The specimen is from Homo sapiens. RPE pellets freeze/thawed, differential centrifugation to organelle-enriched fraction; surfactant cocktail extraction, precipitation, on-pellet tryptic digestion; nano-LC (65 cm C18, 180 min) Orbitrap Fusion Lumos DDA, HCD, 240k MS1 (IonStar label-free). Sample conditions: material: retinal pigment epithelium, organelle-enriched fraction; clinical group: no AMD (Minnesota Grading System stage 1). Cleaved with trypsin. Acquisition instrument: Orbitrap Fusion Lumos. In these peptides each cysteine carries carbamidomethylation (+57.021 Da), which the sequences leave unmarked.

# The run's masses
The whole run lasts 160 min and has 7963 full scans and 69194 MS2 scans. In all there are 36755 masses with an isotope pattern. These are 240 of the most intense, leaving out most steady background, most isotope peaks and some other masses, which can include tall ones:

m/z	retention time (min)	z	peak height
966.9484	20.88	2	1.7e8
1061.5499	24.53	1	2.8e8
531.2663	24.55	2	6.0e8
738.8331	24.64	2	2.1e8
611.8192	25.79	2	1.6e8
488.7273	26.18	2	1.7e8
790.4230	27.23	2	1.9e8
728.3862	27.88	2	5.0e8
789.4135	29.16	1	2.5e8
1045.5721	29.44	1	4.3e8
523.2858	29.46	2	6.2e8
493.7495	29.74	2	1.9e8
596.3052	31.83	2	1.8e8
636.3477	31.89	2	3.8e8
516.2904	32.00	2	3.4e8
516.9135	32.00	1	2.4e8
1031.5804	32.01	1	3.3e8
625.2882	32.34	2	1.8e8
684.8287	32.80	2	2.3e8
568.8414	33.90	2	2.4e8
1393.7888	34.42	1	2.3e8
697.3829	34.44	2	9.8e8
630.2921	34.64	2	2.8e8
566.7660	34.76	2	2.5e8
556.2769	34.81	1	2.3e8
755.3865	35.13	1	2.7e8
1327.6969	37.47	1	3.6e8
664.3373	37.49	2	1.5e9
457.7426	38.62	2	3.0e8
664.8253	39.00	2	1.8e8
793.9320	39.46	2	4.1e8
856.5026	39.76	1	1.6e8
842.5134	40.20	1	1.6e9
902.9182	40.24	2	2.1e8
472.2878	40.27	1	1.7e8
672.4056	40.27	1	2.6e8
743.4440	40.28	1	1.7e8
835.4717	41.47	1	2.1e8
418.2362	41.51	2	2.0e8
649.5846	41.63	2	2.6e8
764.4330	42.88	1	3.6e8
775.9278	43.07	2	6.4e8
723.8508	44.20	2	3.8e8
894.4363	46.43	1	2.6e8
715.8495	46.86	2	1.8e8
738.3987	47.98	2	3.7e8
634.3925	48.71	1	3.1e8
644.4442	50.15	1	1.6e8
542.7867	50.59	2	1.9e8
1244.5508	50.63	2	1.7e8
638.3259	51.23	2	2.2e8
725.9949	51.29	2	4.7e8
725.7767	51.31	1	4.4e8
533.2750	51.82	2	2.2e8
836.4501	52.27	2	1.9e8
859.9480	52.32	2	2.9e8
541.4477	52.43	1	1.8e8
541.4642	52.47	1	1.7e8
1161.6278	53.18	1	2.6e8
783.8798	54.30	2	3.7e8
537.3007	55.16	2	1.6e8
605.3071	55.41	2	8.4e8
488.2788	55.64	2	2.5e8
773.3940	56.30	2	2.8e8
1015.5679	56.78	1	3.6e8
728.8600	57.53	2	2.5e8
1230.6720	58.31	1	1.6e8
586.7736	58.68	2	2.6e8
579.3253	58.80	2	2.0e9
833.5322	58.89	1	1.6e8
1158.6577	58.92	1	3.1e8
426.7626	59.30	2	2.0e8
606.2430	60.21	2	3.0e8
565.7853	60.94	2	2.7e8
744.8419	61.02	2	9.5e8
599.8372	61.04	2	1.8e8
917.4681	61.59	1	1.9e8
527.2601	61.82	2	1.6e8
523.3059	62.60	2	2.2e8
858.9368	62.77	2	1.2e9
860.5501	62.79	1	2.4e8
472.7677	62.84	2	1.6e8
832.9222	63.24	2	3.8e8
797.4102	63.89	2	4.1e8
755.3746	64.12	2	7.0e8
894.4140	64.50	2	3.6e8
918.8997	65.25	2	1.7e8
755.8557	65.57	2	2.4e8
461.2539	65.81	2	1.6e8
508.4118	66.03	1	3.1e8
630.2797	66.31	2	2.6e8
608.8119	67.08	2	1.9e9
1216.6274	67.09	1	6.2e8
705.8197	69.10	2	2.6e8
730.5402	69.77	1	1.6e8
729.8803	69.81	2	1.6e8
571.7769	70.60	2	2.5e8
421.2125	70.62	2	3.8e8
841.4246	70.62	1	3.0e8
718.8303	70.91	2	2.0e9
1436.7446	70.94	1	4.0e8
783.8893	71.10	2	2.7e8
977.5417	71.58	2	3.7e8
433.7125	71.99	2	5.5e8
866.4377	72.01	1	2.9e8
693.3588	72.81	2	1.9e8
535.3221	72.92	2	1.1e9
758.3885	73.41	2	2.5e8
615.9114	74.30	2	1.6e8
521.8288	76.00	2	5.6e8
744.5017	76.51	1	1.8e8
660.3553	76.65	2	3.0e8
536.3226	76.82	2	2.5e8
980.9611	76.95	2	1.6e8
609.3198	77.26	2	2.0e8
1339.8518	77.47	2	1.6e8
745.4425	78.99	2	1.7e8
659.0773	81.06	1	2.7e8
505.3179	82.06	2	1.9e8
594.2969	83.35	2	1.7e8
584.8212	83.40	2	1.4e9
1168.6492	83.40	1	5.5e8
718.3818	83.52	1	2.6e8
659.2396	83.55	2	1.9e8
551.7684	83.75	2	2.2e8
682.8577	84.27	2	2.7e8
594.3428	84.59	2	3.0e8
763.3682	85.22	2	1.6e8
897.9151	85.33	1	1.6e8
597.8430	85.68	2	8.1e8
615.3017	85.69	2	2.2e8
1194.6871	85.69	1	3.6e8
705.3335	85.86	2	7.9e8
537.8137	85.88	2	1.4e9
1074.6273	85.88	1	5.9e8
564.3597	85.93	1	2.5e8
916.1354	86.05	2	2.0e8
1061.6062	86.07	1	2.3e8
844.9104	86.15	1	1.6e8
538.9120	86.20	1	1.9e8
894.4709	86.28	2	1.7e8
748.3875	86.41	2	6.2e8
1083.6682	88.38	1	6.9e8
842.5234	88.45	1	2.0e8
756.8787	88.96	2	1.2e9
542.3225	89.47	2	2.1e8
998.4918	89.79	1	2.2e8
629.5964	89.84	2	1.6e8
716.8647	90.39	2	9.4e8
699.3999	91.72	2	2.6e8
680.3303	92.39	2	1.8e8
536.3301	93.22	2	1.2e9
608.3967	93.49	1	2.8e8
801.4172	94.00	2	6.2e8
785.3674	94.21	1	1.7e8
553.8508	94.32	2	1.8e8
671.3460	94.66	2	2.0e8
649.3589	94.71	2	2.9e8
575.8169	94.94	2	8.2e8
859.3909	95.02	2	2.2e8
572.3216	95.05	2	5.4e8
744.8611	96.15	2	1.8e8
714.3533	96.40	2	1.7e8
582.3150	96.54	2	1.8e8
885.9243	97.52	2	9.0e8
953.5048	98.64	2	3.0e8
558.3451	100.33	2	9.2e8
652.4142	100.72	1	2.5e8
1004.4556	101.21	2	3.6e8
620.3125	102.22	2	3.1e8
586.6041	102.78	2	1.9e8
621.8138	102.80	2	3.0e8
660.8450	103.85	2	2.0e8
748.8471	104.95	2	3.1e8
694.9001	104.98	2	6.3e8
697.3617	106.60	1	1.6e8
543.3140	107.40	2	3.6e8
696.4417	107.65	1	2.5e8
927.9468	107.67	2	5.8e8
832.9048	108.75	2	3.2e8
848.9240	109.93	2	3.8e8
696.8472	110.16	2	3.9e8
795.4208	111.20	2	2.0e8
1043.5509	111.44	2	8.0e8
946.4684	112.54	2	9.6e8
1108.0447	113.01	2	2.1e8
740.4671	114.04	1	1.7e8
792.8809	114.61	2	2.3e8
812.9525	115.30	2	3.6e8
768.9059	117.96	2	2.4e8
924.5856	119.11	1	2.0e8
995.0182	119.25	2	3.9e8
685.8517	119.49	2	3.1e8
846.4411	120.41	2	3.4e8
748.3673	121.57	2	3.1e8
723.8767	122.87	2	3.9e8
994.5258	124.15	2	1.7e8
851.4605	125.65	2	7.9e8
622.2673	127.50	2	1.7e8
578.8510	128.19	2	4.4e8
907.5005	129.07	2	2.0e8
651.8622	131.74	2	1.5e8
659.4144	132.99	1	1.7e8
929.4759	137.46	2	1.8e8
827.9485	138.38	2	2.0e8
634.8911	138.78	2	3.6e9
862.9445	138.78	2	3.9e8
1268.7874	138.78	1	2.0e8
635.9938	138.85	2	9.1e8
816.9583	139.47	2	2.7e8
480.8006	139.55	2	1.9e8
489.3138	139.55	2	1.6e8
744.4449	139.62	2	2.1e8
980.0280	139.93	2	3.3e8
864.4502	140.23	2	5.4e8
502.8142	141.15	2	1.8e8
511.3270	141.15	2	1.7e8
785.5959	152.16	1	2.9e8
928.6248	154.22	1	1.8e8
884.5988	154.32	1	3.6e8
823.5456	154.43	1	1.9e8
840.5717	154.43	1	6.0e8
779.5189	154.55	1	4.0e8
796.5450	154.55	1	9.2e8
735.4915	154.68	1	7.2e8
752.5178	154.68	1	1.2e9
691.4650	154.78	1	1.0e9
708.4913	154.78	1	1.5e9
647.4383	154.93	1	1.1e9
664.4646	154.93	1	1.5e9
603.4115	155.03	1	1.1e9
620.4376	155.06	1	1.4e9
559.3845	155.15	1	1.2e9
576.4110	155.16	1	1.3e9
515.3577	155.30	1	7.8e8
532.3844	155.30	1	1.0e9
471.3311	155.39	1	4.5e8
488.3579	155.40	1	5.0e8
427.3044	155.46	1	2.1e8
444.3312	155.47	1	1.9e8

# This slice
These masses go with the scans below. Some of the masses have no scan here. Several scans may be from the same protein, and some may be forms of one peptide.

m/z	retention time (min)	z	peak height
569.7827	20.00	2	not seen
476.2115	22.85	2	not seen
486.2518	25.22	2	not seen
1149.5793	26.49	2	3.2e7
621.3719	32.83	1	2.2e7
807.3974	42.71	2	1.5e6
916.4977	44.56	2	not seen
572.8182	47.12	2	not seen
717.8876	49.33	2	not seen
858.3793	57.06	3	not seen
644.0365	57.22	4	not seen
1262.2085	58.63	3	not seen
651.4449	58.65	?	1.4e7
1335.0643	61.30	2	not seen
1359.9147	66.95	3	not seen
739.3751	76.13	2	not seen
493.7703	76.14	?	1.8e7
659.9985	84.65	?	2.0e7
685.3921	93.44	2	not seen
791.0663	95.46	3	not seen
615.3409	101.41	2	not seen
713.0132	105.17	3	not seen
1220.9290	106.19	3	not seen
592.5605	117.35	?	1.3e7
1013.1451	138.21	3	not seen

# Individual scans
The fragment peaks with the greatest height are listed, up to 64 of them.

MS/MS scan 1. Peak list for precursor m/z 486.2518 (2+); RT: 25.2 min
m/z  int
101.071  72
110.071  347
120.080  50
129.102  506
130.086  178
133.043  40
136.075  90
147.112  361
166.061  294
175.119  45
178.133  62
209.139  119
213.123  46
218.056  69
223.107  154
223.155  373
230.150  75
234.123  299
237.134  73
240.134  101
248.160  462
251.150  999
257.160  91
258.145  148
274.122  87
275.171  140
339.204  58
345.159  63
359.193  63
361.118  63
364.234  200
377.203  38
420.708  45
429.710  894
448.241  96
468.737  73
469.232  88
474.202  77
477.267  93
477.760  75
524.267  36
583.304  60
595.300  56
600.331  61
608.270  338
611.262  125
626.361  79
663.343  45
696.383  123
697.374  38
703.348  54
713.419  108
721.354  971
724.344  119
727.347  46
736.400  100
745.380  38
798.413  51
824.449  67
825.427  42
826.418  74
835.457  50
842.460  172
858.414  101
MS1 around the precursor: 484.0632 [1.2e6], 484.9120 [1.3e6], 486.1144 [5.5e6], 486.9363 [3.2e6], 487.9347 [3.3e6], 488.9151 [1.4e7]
Candidate: LHLCAETK
Confidence in the match: 99%
Explained peaks: 147.112 (y1 +K); 248.160 (y2 +T); 377.203 (y3 +E); 448.241 (y4 +A); 608.270 (y5 +C); 721.354 (y6 +L); 858.414 (y7 +H); 429.710 (y7²⁺); 251.150 (b2 +LH); 364.234 (b3 +L); 524.267 (b4 +C); 595.300 (b5 +A); 724.344 (b6 +E); 129.102 (y1-H2O); 130.086 (y1-NH3); 230.150 (y2-H2O); 359.193 (y3-H2O); 703.348 (y6-H2O); 420.708 (y7-H2O²⁺); 223.155 (a2); 274.122 (internal LC); 345.159 (internal LCA); 361.118 (internal CAE); 474.202 (internal LCAE); 110.071 (imm(H)); 133.043 (imm(C(cam)))

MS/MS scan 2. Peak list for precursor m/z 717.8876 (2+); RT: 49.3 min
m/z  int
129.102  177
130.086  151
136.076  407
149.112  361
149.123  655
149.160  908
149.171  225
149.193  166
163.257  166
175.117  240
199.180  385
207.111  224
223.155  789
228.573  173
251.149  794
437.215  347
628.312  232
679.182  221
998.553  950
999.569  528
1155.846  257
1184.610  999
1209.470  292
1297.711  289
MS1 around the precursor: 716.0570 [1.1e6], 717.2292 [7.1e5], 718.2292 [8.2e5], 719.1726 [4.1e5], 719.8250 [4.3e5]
Candidate: HLGEPPSALGLSTR
Confidence in the match: 90%
Explained peaks: 175.117 (y1 +R); 998.553 (y10); 1184.610 (y12 +GE); 1297.711 (y13 +L); 251.149 (b2 +HL); 437.215 (b4 +GE); 223.155 (a2)

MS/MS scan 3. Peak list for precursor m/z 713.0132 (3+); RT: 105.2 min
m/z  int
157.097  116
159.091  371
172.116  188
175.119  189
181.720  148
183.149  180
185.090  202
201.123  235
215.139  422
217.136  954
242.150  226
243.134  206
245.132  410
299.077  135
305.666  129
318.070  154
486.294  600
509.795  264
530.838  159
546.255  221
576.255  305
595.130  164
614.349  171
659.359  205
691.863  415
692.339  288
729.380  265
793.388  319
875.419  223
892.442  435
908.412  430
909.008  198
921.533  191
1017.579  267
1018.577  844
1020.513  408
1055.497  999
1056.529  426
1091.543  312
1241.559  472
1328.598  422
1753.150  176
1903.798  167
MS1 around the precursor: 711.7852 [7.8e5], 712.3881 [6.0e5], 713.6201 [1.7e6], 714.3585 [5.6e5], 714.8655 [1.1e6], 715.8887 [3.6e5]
Candidate: MIVSDIMQQAQYDQPLEK
Confidence in the match: 90%
Explained peaks: 486.294 (y4); 614.349 (y5 +Q); 729.380 (y6 +D); 892.442 (y7 +Y); 1020.513 (y8 +Q); 1091.543 (y9 +A); 245.132 (b2 +MI); 546.255 (b5 +VSD); 875.419 (y7-NH3); 217.136 (a2)

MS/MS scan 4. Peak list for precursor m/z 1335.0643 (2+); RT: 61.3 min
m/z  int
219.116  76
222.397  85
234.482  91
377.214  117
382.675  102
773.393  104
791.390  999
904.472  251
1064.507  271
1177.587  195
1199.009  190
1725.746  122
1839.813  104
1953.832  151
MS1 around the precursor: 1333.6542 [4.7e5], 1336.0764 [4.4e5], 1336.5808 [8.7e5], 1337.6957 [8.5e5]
Candidate: GTNPCSVNN[Deamidated]GDCSQLCLPTSETTR
Confidence in the match: 45%
Alternatives: GTNPCSVNNGDCSQ[Deamidated]LCLPTSETTR [40%]
Localization is not certain.
Explained peaks under the best match: 377.214 (y3 +TTR); 791.390 (y7); 904.472 (y8 +L); 1064.507 (y9 +C); 1177.587 (y10 +L); 1953.832 (y17); 1199.009 (y21²⁺)

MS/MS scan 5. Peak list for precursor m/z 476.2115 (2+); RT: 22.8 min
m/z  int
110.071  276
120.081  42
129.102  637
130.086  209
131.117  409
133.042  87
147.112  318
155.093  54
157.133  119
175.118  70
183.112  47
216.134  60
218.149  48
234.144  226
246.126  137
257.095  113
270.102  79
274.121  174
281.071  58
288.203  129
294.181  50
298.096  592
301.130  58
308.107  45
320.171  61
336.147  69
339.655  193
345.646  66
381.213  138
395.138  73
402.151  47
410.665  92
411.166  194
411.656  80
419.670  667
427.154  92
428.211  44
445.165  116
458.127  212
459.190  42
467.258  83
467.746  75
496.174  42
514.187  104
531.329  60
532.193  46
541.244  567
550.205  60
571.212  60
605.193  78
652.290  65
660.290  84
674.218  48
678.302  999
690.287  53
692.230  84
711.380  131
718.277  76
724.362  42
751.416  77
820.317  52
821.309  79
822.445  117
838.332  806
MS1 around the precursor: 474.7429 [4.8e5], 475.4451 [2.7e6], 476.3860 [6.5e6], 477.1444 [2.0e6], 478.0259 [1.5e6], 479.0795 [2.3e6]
Candidate: ICHCFSK
Confidence in the match: 99%
Explained peaks: 147.112 (y1 +K); 234.144 (y2 +S); 381.213 (y3 +F); 541.244 (y4 +C); 678.302 (y5 +H); 339.655 (y5²⁺); 838.332 (y6 +C); 419.670 (y6²⁺); 274.121 (b2 +IC); 571.212 (b4 +HC); 718.277 (b5 +F); 129.102 (y1-H2O); 130.086 (y1-NH3); 216.134 (y2-H2O); 660.290 (y5-H2O); 820.317 (y6-H2O); 821.309 (y6-NH3); 410.665 (y6-H2O²⁺); 246.126 (a2); 690.287 (a5); 270.102 (internal CH-CO); 298.096 (internal CH); 308.107 (internal CF); 395.138 (internal CFS); 445.165 (internal HCF); 458.127 (internal CHC); 532.193 (internal HCFS); 605.193 (internal CHCF); 110.071 (imm(H)); 120.081 (imm(F)); 133.042 (imm(C(cam)))

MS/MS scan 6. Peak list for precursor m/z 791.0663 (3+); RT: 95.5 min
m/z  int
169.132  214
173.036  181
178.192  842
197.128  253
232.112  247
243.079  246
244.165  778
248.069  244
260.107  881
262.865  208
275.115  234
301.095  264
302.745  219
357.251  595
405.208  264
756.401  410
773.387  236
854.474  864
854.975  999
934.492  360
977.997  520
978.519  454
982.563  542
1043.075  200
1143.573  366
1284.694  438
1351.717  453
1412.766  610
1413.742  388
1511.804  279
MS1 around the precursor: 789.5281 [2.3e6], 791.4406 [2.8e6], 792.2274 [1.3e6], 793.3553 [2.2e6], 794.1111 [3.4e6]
Candidate: VCRSCPVVQ[Deamidated]SSQHLFLDLPK
Confidence in the match: 80%
Alternatives: VCRSCPVVQSSQHLFLDLPK via the M+1 peak [5%]
Either deamidation, or the instrument picked a heavier isotope.
Explained peaks under the best match: 244.165 (y2 +PK); 357.251 (y3 +L); 982.563 (y8); 1284.694 (y11 +SSQ); 1413.742 (y12 +Q[Deamidated]); 854.975 (y15²⁺ +PVV); 260.107 (b2 +VC); 232.112 (a2)

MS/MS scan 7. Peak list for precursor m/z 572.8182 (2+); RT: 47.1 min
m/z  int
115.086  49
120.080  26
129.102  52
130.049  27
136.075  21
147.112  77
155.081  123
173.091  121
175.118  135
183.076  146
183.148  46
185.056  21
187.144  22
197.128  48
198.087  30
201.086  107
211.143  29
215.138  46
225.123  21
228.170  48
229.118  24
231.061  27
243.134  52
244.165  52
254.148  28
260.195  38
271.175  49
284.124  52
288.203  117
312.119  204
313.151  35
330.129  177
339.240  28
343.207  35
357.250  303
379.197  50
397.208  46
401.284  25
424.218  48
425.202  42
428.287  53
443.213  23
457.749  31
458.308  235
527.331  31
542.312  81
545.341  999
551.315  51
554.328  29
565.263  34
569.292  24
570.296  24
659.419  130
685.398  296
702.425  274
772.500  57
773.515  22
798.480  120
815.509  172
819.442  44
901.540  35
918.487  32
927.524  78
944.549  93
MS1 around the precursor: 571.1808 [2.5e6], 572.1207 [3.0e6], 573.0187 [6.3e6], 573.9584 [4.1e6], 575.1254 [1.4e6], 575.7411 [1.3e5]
Candidate: EAERASIQIK
Confidence in the match: 95%
Explained peaks: 147.112 (y1 +K); 260.195 (y2 +I); 815.509 (y7); 944.549 (y8 +E); 201.086 (b2 +EA); 330.129 (b3 +E); 379.197 (b7²⁺); 129.102 (y1-H2O); 798.480 (y7-NH3); 927.524 (y8-NH3); 183.076 (b2-H2O); 312.119 (b3-H2O); 173.091 (a2)

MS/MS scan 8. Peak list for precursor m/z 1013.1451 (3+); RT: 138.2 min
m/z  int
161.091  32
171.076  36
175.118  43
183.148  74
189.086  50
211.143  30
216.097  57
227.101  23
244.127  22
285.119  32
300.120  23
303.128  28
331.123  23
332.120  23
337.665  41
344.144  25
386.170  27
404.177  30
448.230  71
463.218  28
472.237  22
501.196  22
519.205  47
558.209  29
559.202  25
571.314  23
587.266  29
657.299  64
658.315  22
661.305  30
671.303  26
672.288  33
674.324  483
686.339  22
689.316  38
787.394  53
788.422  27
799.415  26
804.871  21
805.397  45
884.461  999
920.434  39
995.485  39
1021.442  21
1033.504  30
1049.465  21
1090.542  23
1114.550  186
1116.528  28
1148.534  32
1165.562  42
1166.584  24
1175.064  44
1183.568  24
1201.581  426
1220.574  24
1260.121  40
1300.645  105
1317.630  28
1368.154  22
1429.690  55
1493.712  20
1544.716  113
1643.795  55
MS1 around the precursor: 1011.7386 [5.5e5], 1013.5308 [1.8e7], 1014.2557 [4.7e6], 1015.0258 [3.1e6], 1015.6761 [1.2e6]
Candidate: TSNTDGIDSFLDKVDEVSTEPIPESWR
Confidence in the match: 99%
Explained peaks: 175.118 (y1 +R); 448.230 (y3 +SW); 674.324 (y5 +PE); 337.665 (y5²⁺); 884.461 (y7 +PI); 1114.550 (y9 +TE); 1201.581 (y10 +S); 1300.645 (y11 +V); 1429.690 (y12 +E); 1544.716 (y13 +D); 1643.795 (y14 +V); 1175.064 (y20²⁺); 1260.121 (y22²⁺ +GI); 1317.630 (y23²⁺ +D); 1368.154 (y24²⁺ +T); 189.086 (b2 +TS); 303.128 (b3 +N); 404.177 (b4 +T); 519.205 (b5 +D); 689.316 (b7 +GI); 1493.712 (b14); 804.871 (b15²⁺ +D); 657.299 (y5-NH3); 995.485 (y8-H2O); 1183.568 (y10-H2O); 171.076 (b2-H2O); 285.119 (b3-H2O); 386.170 (b4-H2O); 501.196 (b5-H2O); 558.209 (b6-H2O); 559.202 (b6-NH3); 671.303 (b7-H2O); 672.288 (b7-NH3); 161.091 (a2); 183.148 (internal PI-CO); 211.143 (internal PI); 216.097 (internal NT); 227.101 (internal EP); 244.127 (internal DK); 331.123 (internal NTD); 344.144 (internal VDE); 463.218 (internal IDSF); 472.237 (internal KVDE)

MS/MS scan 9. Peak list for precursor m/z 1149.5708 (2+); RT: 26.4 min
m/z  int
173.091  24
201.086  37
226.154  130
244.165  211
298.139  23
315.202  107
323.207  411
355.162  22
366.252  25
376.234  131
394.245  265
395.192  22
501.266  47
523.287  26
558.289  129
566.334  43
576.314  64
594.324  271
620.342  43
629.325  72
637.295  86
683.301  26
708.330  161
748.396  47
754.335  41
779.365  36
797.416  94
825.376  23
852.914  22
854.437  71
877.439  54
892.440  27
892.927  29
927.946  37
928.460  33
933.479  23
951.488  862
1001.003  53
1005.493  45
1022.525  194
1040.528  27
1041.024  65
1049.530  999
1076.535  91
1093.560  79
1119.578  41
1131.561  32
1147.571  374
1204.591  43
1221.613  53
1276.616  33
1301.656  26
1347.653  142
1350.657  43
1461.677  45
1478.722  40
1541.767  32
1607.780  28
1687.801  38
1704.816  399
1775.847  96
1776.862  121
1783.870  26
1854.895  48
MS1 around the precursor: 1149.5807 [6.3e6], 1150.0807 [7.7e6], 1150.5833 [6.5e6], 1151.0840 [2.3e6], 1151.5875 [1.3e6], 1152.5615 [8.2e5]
Candidate: AEPPKAPEQEQAAPGPAAGGEAPK
Confidence in the match: 99%
Explained peaks: 244.165 (y2 +PK); 315.202 (y3 +A); 501.266 (y5 +GE); 558.289 (y6 +G); 629.325 (y7 +A); 797.416 (y9 +PA); 854.437 (y10 +G); 951.488 (y11 +P); 1022.525 (y12 +A); 1093.560 (y13 +A); 1221.613 (y14 +Q); 1350.657 (y15 +E); 1478.722 (y16 +Q); 1704.816 (y18 +PE); 852.914 (y18²⁺); 1775.847 (y19 +A); 1001.003 (y21²⁺ +PK); 1049.530 (y22²⁺ +P); 201.086 (b2 +AE); 298.139 (b3 +P); 395.192 (b4 +P); 523.287 (b5 +K); 594.324 (b6 +A); 1276.616 (b12); 1347.653 (b13 +A); 1854.895 (b20); 927.946 (b20²⁺); 226.154 (y2-H2O); 933.479 (y11-H2O); 1005.493 (y12-NH3); 1204.591 (y14-NH3); 1687.801 (y18-NH3); 1040.528 (y22-H2O²⁺); 1041.024 (y22-NH3²⁺); 576.314 (b6-H2O); 173.091 (a2); 323.207 (internal PPK); 355.162 (internal PEQ); 394.245 (internal PPKA); 620.342 (internal PPKAPE); 683.301 (internal PEQEQA); 1776.862 (y19 13C)

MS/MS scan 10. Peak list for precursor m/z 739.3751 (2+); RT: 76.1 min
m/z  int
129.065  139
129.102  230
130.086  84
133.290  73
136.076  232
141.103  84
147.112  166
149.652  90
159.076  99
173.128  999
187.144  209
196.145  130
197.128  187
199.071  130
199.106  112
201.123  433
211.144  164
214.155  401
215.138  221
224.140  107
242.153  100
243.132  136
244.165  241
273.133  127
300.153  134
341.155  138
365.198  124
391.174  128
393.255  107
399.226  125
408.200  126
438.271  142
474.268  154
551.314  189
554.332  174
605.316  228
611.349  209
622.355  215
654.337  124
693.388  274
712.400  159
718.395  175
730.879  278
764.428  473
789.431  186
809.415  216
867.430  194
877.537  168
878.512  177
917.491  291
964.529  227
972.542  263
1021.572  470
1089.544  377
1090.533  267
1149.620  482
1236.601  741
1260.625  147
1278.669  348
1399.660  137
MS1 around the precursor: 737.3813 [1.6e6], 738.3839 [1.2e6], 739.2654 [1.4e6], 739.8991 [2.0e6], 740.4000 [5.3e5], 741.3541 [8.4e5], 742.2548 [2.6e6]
Candidate: QIFGDQALMRPTT
Confidence in the match: 99%
Explained peaks: 474.268 (y4); 605.316 (y5 +M); 718.395 (y6 +L); 789.431 (y7 +A); 917.491 (y8 +Q); 1089.544 (y10 +GD); 1236.601 (y11 +F); 242.153 (b2 +QI); 300.153 (y3-H2O); 224.140 (b2-H2O); 214.155 (a2)

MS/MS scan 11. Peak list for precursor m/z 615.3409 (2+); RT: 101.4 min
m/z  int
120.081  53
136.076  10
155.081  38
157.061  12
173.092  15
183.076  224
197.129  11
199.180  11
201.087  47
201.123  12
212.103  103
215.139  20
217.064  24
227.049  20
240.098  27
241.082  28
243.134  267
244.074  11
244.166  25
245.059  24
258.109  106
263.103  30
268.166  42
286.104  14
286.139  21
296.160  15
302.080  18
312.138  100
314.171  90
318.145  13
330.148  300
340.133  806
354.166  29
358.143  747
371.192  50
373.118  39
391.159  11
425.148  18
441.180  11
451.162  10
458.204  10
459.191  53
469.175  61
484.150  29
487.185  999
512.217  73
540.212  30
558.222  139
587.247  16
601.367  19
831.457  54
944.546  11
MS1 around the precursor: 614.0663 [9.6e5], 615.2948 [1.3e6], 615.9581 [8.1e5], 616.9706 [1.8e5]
Candidate: GDLITEPFLPK
Confidence in the match: 90%
Explained peaks: 244.166 (y2 +PK); 601.367 (y5 +PFL); 831.457 (y7 +TE); 944.546 (y8 +I); 286.139 (b3 +GDL); 120.081 (imm(F))

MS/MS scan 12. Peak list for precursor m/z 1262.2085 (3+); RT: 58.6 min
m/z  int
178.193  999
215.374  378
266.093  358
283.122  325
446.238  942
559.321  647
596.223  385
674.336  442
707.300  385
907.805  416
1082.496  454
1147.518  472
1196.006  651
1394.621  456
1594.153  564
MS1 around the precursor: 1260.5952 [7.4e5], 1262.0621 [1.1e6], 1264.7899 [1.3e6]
Candidate: ADVLEAHEAEAEEPEAGKSEAEDDEDEVDDLPSSR via the M+1 peak
Confidence in the match: 60%
Explained peaks: 446.238 (y4); 559.321 (y5 +L); 674.336 (y6 +D); 1394.621 (b13); 1082.496 (b21²⁺); 1196.006 (b23-NH3²⁺)

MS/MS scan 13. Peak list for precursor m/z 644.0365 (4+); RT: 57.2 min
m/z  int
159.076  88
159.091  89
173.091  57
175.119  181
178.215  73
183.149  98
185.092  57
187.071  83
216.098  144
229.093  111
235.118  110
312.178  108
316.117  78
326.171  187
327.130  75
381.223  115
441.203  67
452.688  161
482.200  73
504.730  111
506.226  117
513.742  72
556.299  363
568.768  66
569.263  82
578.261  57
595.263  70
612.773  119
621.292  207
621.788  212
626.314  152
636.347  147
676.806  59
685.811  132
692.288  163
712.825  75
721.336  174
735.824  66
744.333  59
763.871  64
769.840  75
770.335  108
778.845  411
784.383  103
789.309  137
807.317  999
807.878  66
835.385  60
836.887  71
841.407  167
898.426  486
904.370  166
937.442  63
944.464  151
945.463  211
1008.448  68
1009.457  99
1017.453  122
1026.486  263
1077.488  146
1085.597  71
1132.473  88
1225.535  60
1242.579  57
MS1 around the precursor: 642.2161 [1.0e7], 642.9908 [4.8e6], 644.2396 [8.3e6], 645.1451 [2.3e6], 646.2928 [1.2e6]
Candidate: KFDDGEDPLDAESQQGGGGNPFHR
Confidence in the match: 99%
Explained peaks: 175.119 (y1 +R); 312.178 (y2 +H); 556.299 (y4 +PF); 784.383 (y7 +GGN); 841.407 (y8 +G); 898.426 (y9 +G); 1026.486 (y10 +Q); 513.742 (y10²⁺); 621.292 (y12²⁺ +SQ); 685.811 (y13²⁺ +E); 721.336 (y14²⁺ +A); 778.845 (y15²⁺ +D); 835.385 (y16²⁺ +L); 506.226 (b4); 692.288 (b6 +GE); 807.317 (b7 +D); 904.370 (b8 +P); 452.688 (b8²⁺); 1017.453 (b9 +L); 1132.473 (b10 +D); 441.203 (y9-NH3²⁺); 1009.457 (y10-NH3); 569.263 (y11-NH3²⁺); 612.773 (y12-NH3²⁺); 676.806 (y13-H2O²⁺); 712.825 (y14-NH3²⁺); 769.840 (y15-H2O²⁺); 770.335 (y15-NH3²⁺); 789.309 (b7-H2O); 159.076 (internal GE-CO); 187.071 (internal GE); 216.098 (internal SQ); 229.093 (internal GGN); 326.171 (internal DPL)

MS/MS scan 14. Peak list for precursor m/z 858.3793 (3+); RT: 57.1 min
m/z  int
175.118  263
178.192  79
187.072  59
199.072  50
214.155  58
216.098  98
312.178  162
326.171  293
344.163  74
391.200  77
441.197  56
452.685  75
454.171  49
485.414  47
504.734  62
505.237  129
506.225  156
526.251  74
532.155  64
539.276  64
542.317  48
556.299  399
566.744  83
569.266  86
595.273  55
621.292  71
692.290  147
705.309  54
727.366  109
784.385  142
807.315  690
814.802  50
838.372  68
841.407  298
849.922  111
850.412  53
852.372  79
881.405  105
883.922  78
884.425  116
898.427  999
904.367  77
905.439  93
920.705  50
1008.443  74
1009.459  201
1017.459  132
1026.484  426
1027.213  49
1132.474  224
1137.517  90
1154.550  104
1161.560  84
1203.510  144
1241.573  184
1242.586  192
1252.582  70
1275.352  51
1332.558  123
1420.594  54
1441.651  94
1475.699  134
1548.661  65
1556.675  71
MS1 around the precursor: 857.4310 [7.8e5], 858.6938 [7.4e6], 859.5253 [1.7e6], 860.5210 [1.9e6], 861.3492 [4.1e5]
Same neutral mass as scan 13, at another charge and at about the same time. The peaks in common include that scan's y1, y2, y4, y7, y8, y9, y10 and y12²⁺.
Candidate: KFDDGEDPLDAESQQGGGGNPFHR
Confidence in the match: 99%
Explained peaks: 175.118 (y1 +R); 312.178 (y2 +H); 556.299 (y4 +PF); 727.366 (y6 +GN); 784.385 (y7 +G); 841.407 (y8 +G); 898.427 (y9 +G); 1026.484 (y10 +Q); 1154.550 (y11 +Q); 1241.573 (y12 +S); 621.292 (y12²⁺); 1441.651 (y14 +AE); 1556.675 (y15 +D); 883.922 (y17²⁺ +PL); 391.200 (b3 +KFD); 506.225 (b4 +D); 692.290 (b6 +GE); 807.315 (b7 +D); 904.367 (b8 +P); 452.685 (b8²⁺); 1017.459 (b9 +L); 1132.474 (b10 +D); 566.744 (b10²⁺); 1203.510 (b11 +A); 1332.558 (b12 +E); 838.372 (b15²⁺ +SQQ); 539.276 (y4-NH3); 881.405 (y9-NH3); 441.197 (y9-NH3²⁺); 1009.459 (y10-NH3); 505.237 (y10-NH3²⁺); 1137.517 (y11-NH3); 569.266 (y11-NH3²⁺); 852.372 (p-H2O³⁺); 187.072 (internal GE); 216.098 (internal SQ); 326.171 (internal DPL); 526.251 (internal PLDAE); 884.425 (y17²⁺ 13C); 1242.586 (y12 13C)

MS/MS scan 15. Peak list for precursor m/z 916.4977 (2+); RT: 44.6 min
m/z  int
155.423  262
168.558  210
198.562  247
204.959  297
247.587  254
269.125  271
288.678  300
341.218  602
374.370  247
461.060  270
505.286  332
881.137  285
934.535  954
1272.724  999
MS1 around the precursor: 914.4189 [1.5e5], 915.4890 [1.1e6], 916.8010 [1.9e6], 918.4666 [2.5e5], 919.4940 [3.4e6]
Candidate: TATGTQPLQPAPVTQPPK
Confidence in the match: 60%
Explained peaks: 341.218 (y3 +PPK); 934.535 (y9); 1272.724 (y12 +PLQ)

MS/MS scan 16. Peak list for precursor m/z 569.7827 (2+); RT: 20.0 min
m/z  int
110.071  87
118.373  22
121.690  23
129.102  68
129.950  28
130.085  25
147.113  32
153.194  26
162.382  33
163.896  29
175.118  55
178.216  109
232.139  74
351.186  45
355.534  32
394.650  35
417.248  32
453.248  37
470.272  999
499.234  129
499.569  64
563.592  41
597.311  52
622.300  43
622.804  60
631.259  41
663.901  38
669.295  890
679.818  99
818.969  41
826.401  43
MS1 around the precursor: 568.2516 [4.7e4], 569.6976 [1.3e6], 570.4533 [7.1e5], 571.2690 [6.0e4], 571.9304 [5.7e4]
Candidate: AGPGDRDPPTR
Confidence in the match: 60%
Explained peaks: 175.118 (y1 +R); 470.272 (y4 +PPT); 669.295 (b7); 453.248 (y4-NH3)

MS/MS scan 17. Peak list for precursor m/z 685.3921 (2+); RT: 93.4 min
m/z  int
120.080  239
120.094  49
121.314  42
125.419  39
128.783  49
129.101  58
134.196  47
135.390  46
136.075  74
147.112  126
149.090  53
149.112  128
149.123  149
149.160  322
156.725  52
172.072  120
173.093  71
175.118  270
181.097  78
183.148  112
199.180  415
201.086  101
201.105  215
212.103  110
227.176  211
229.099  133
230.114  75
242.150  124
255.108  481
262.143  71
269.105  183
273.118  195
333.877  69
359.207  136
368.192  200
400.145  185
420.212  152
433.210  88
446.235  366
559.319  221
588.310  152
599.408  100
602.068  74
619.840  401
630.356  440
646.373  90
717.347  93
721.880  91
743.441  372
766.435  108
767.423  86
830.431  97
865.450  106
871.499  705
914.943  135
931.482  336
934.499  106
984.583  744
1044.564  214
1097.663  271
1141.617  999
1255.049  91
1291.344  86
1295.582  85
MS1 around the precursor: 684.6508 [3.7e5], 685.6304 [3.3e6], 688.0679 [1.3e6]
Candidate: NGTILQLAISPSR
Confidence in the match: 99%
Explained peaks: 175.118 (y1 +R); 359.207 (y3 +PS); 446.235 (y4 +S); 559.319 (y5 +I); 630.356 (y6 +A); 743.441 (y7 +L); 871.499 (y8 +Q); 984.583 (y9 +L); 1097.663 (y10 +I); 172.072 (b2 +NG); 273.118 (b3 +T); 255.108 (b3-H2O); 368.192 (b4-H2O)

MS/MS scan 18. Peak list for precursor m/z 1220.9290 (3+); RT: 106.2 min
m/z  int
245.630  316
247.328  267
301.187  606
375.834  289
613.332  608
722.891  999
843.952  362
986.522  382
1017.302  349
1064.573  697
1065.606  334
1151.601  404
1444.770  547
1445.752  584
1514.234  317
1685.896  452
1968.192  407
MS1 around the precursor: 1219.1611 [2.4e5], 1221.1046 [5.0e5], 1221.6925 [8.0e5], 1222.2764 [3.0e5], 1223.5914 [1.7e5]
Candidate: AMVADNSLYDPESPVTPSTPGSPPVSPGPLSPGGTPGK
Confidence in the match: 60%
Explained peaks: 301.187 (y3 +PGK); 613.332 (y7); 1064.573 (y12); 1151.601 (y13 +S); 1444.770 (y16 +PPV); 722.891 (y16²⁺); 1685.896 (y19 +PGS)

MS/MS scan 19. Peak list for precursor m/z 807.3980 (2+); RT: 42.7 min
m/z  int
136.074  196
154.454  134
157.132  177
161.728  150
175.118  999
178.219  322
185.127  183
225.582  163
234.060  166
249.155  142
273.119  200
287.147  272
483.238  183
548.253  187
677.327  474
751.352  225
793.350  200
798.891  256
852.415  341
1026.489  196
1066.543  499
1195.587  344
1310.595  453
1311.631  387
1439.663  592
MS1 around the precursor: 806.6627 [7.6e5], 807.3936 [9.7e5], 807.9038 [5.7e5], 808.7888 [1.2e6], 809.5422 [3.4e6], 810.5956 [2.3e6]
Candidate: FRDETLTYAQVDR
Confidence in the match: 90%
Explained peaks: 175.118 (y1 +R); 852.415 (y7); 1066.543 (y9 +TL); 1195.587 (y10 +E); 1026.489 (b8); 1439.663 (b12); 273.119 (y2-NH3); 287.147 (b2-NH3); 136.074 (imm(Y))

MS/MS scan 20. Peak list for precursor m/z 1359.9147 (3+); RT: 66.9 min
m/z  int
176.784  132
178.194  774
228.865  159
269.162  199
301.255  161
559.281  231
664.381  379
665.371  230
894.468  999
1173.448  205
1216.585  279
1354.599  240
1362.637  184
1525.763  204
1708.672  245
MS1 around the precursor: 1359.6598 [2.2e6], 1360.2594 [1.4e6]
Candidate: LKDLGHPVEEEDELESGDQEDEDDESEDPGKDLDHI
Confidence in the match: 60%
Explained peaks: 269.162 (y2 +HI); 894.468 (y8); 1354.599 (y12); 664.381 (b6); 1362.637 (b12)

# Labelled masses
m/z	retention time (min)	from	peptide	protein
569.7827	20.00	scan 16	AGPGDRDPPTR (uncertain)	FXR2, if the peptide is right
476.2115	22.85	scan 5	ICHCFSK	DNAJC3
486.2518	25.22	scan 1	LHLCAETK	PLEKHB1
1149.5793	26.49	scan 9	AEPPKAPEQEQAAPGPAAGGEAPK	BASP1
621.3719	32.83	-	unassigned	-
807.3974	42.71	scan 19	FRDETLTYAQVDR	SLC27A2
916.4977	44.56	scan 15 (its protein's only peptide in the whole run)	TATGTQPLQPAPVTQPPK (uncertain)	RABGAP1L (or a close relative), if the peptide is right (rests on one peptide)
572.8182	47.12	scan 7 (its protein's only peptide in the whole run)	EAERASIQIK	HEATR3 (rests on one peptide)
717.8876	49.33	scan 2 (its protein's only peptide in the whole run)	HLGEPPSALGLSTR	TMEM94 (rests on one peptide)
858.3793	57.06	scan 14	KFDDGEDPLDAESQQGGGGNPFHR	DNAJC3
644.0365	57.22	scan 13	KFDDGEDPLDAESQQGGGGNPFHR	DNAJC3
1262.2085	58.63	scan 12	ADVLEAHEAEAEEPEAGKSEAEDDEDEVDDLPSSR via the M+1 peak (uncertain)	KSR1, if the peptide is right
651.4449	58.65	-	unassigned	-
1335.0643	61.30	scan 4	GTNPCSVNN[Deamidated]GDCSQLCLPTSETTR (only a guess)	LRP1, if the peptide is right
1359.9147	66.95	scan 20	LKDLGHPVEEEDELESGDQEDEDDESEDPGKDLDHI (uncertain)	USO1, if the peptide is right
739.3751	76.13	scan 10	QIFGDQALMRPTT	RMC1
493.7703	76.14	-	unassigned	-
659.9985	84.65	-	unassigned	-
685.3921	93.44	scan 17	NGTILQLAISPSR	ELMO2
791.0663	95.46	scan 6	VCRSCPVVQ[Deamidated]SSQHLFLDLPK (uncertain)	MARS1
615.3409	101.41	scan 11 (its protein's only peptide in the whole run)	GDLITEPFLPK	SLC35A2 (rests on one peptide)
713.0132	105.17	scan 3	MIVSDIMQQAQYDQPLEK	AKAP10
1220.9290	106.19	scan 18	AMVADNSLYDPESPVTPSTPGSPPVSPGPLSPGGTPGK (uncertain)	RELL1, if the peptide is right
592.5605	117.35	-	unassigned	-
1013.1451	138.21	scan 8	TSNTDGIDSFLDKVDEVSTEPIPESWR	SLC27A2

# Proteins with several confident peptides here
- Scans 5, 13 and 14: 2 peptides of DnaJ homolog subfamily C member 3 (DNAJC3, Q13217). These scans cover residues 312-318 and 457-480 of its 504 residues.
- Scans 8 and 19: 2 peptides of Long-chain fatty acid transport protein 2 (SLC27A2, O14975). These scans cover residues 74-86 and 185-211 of its 620 residues.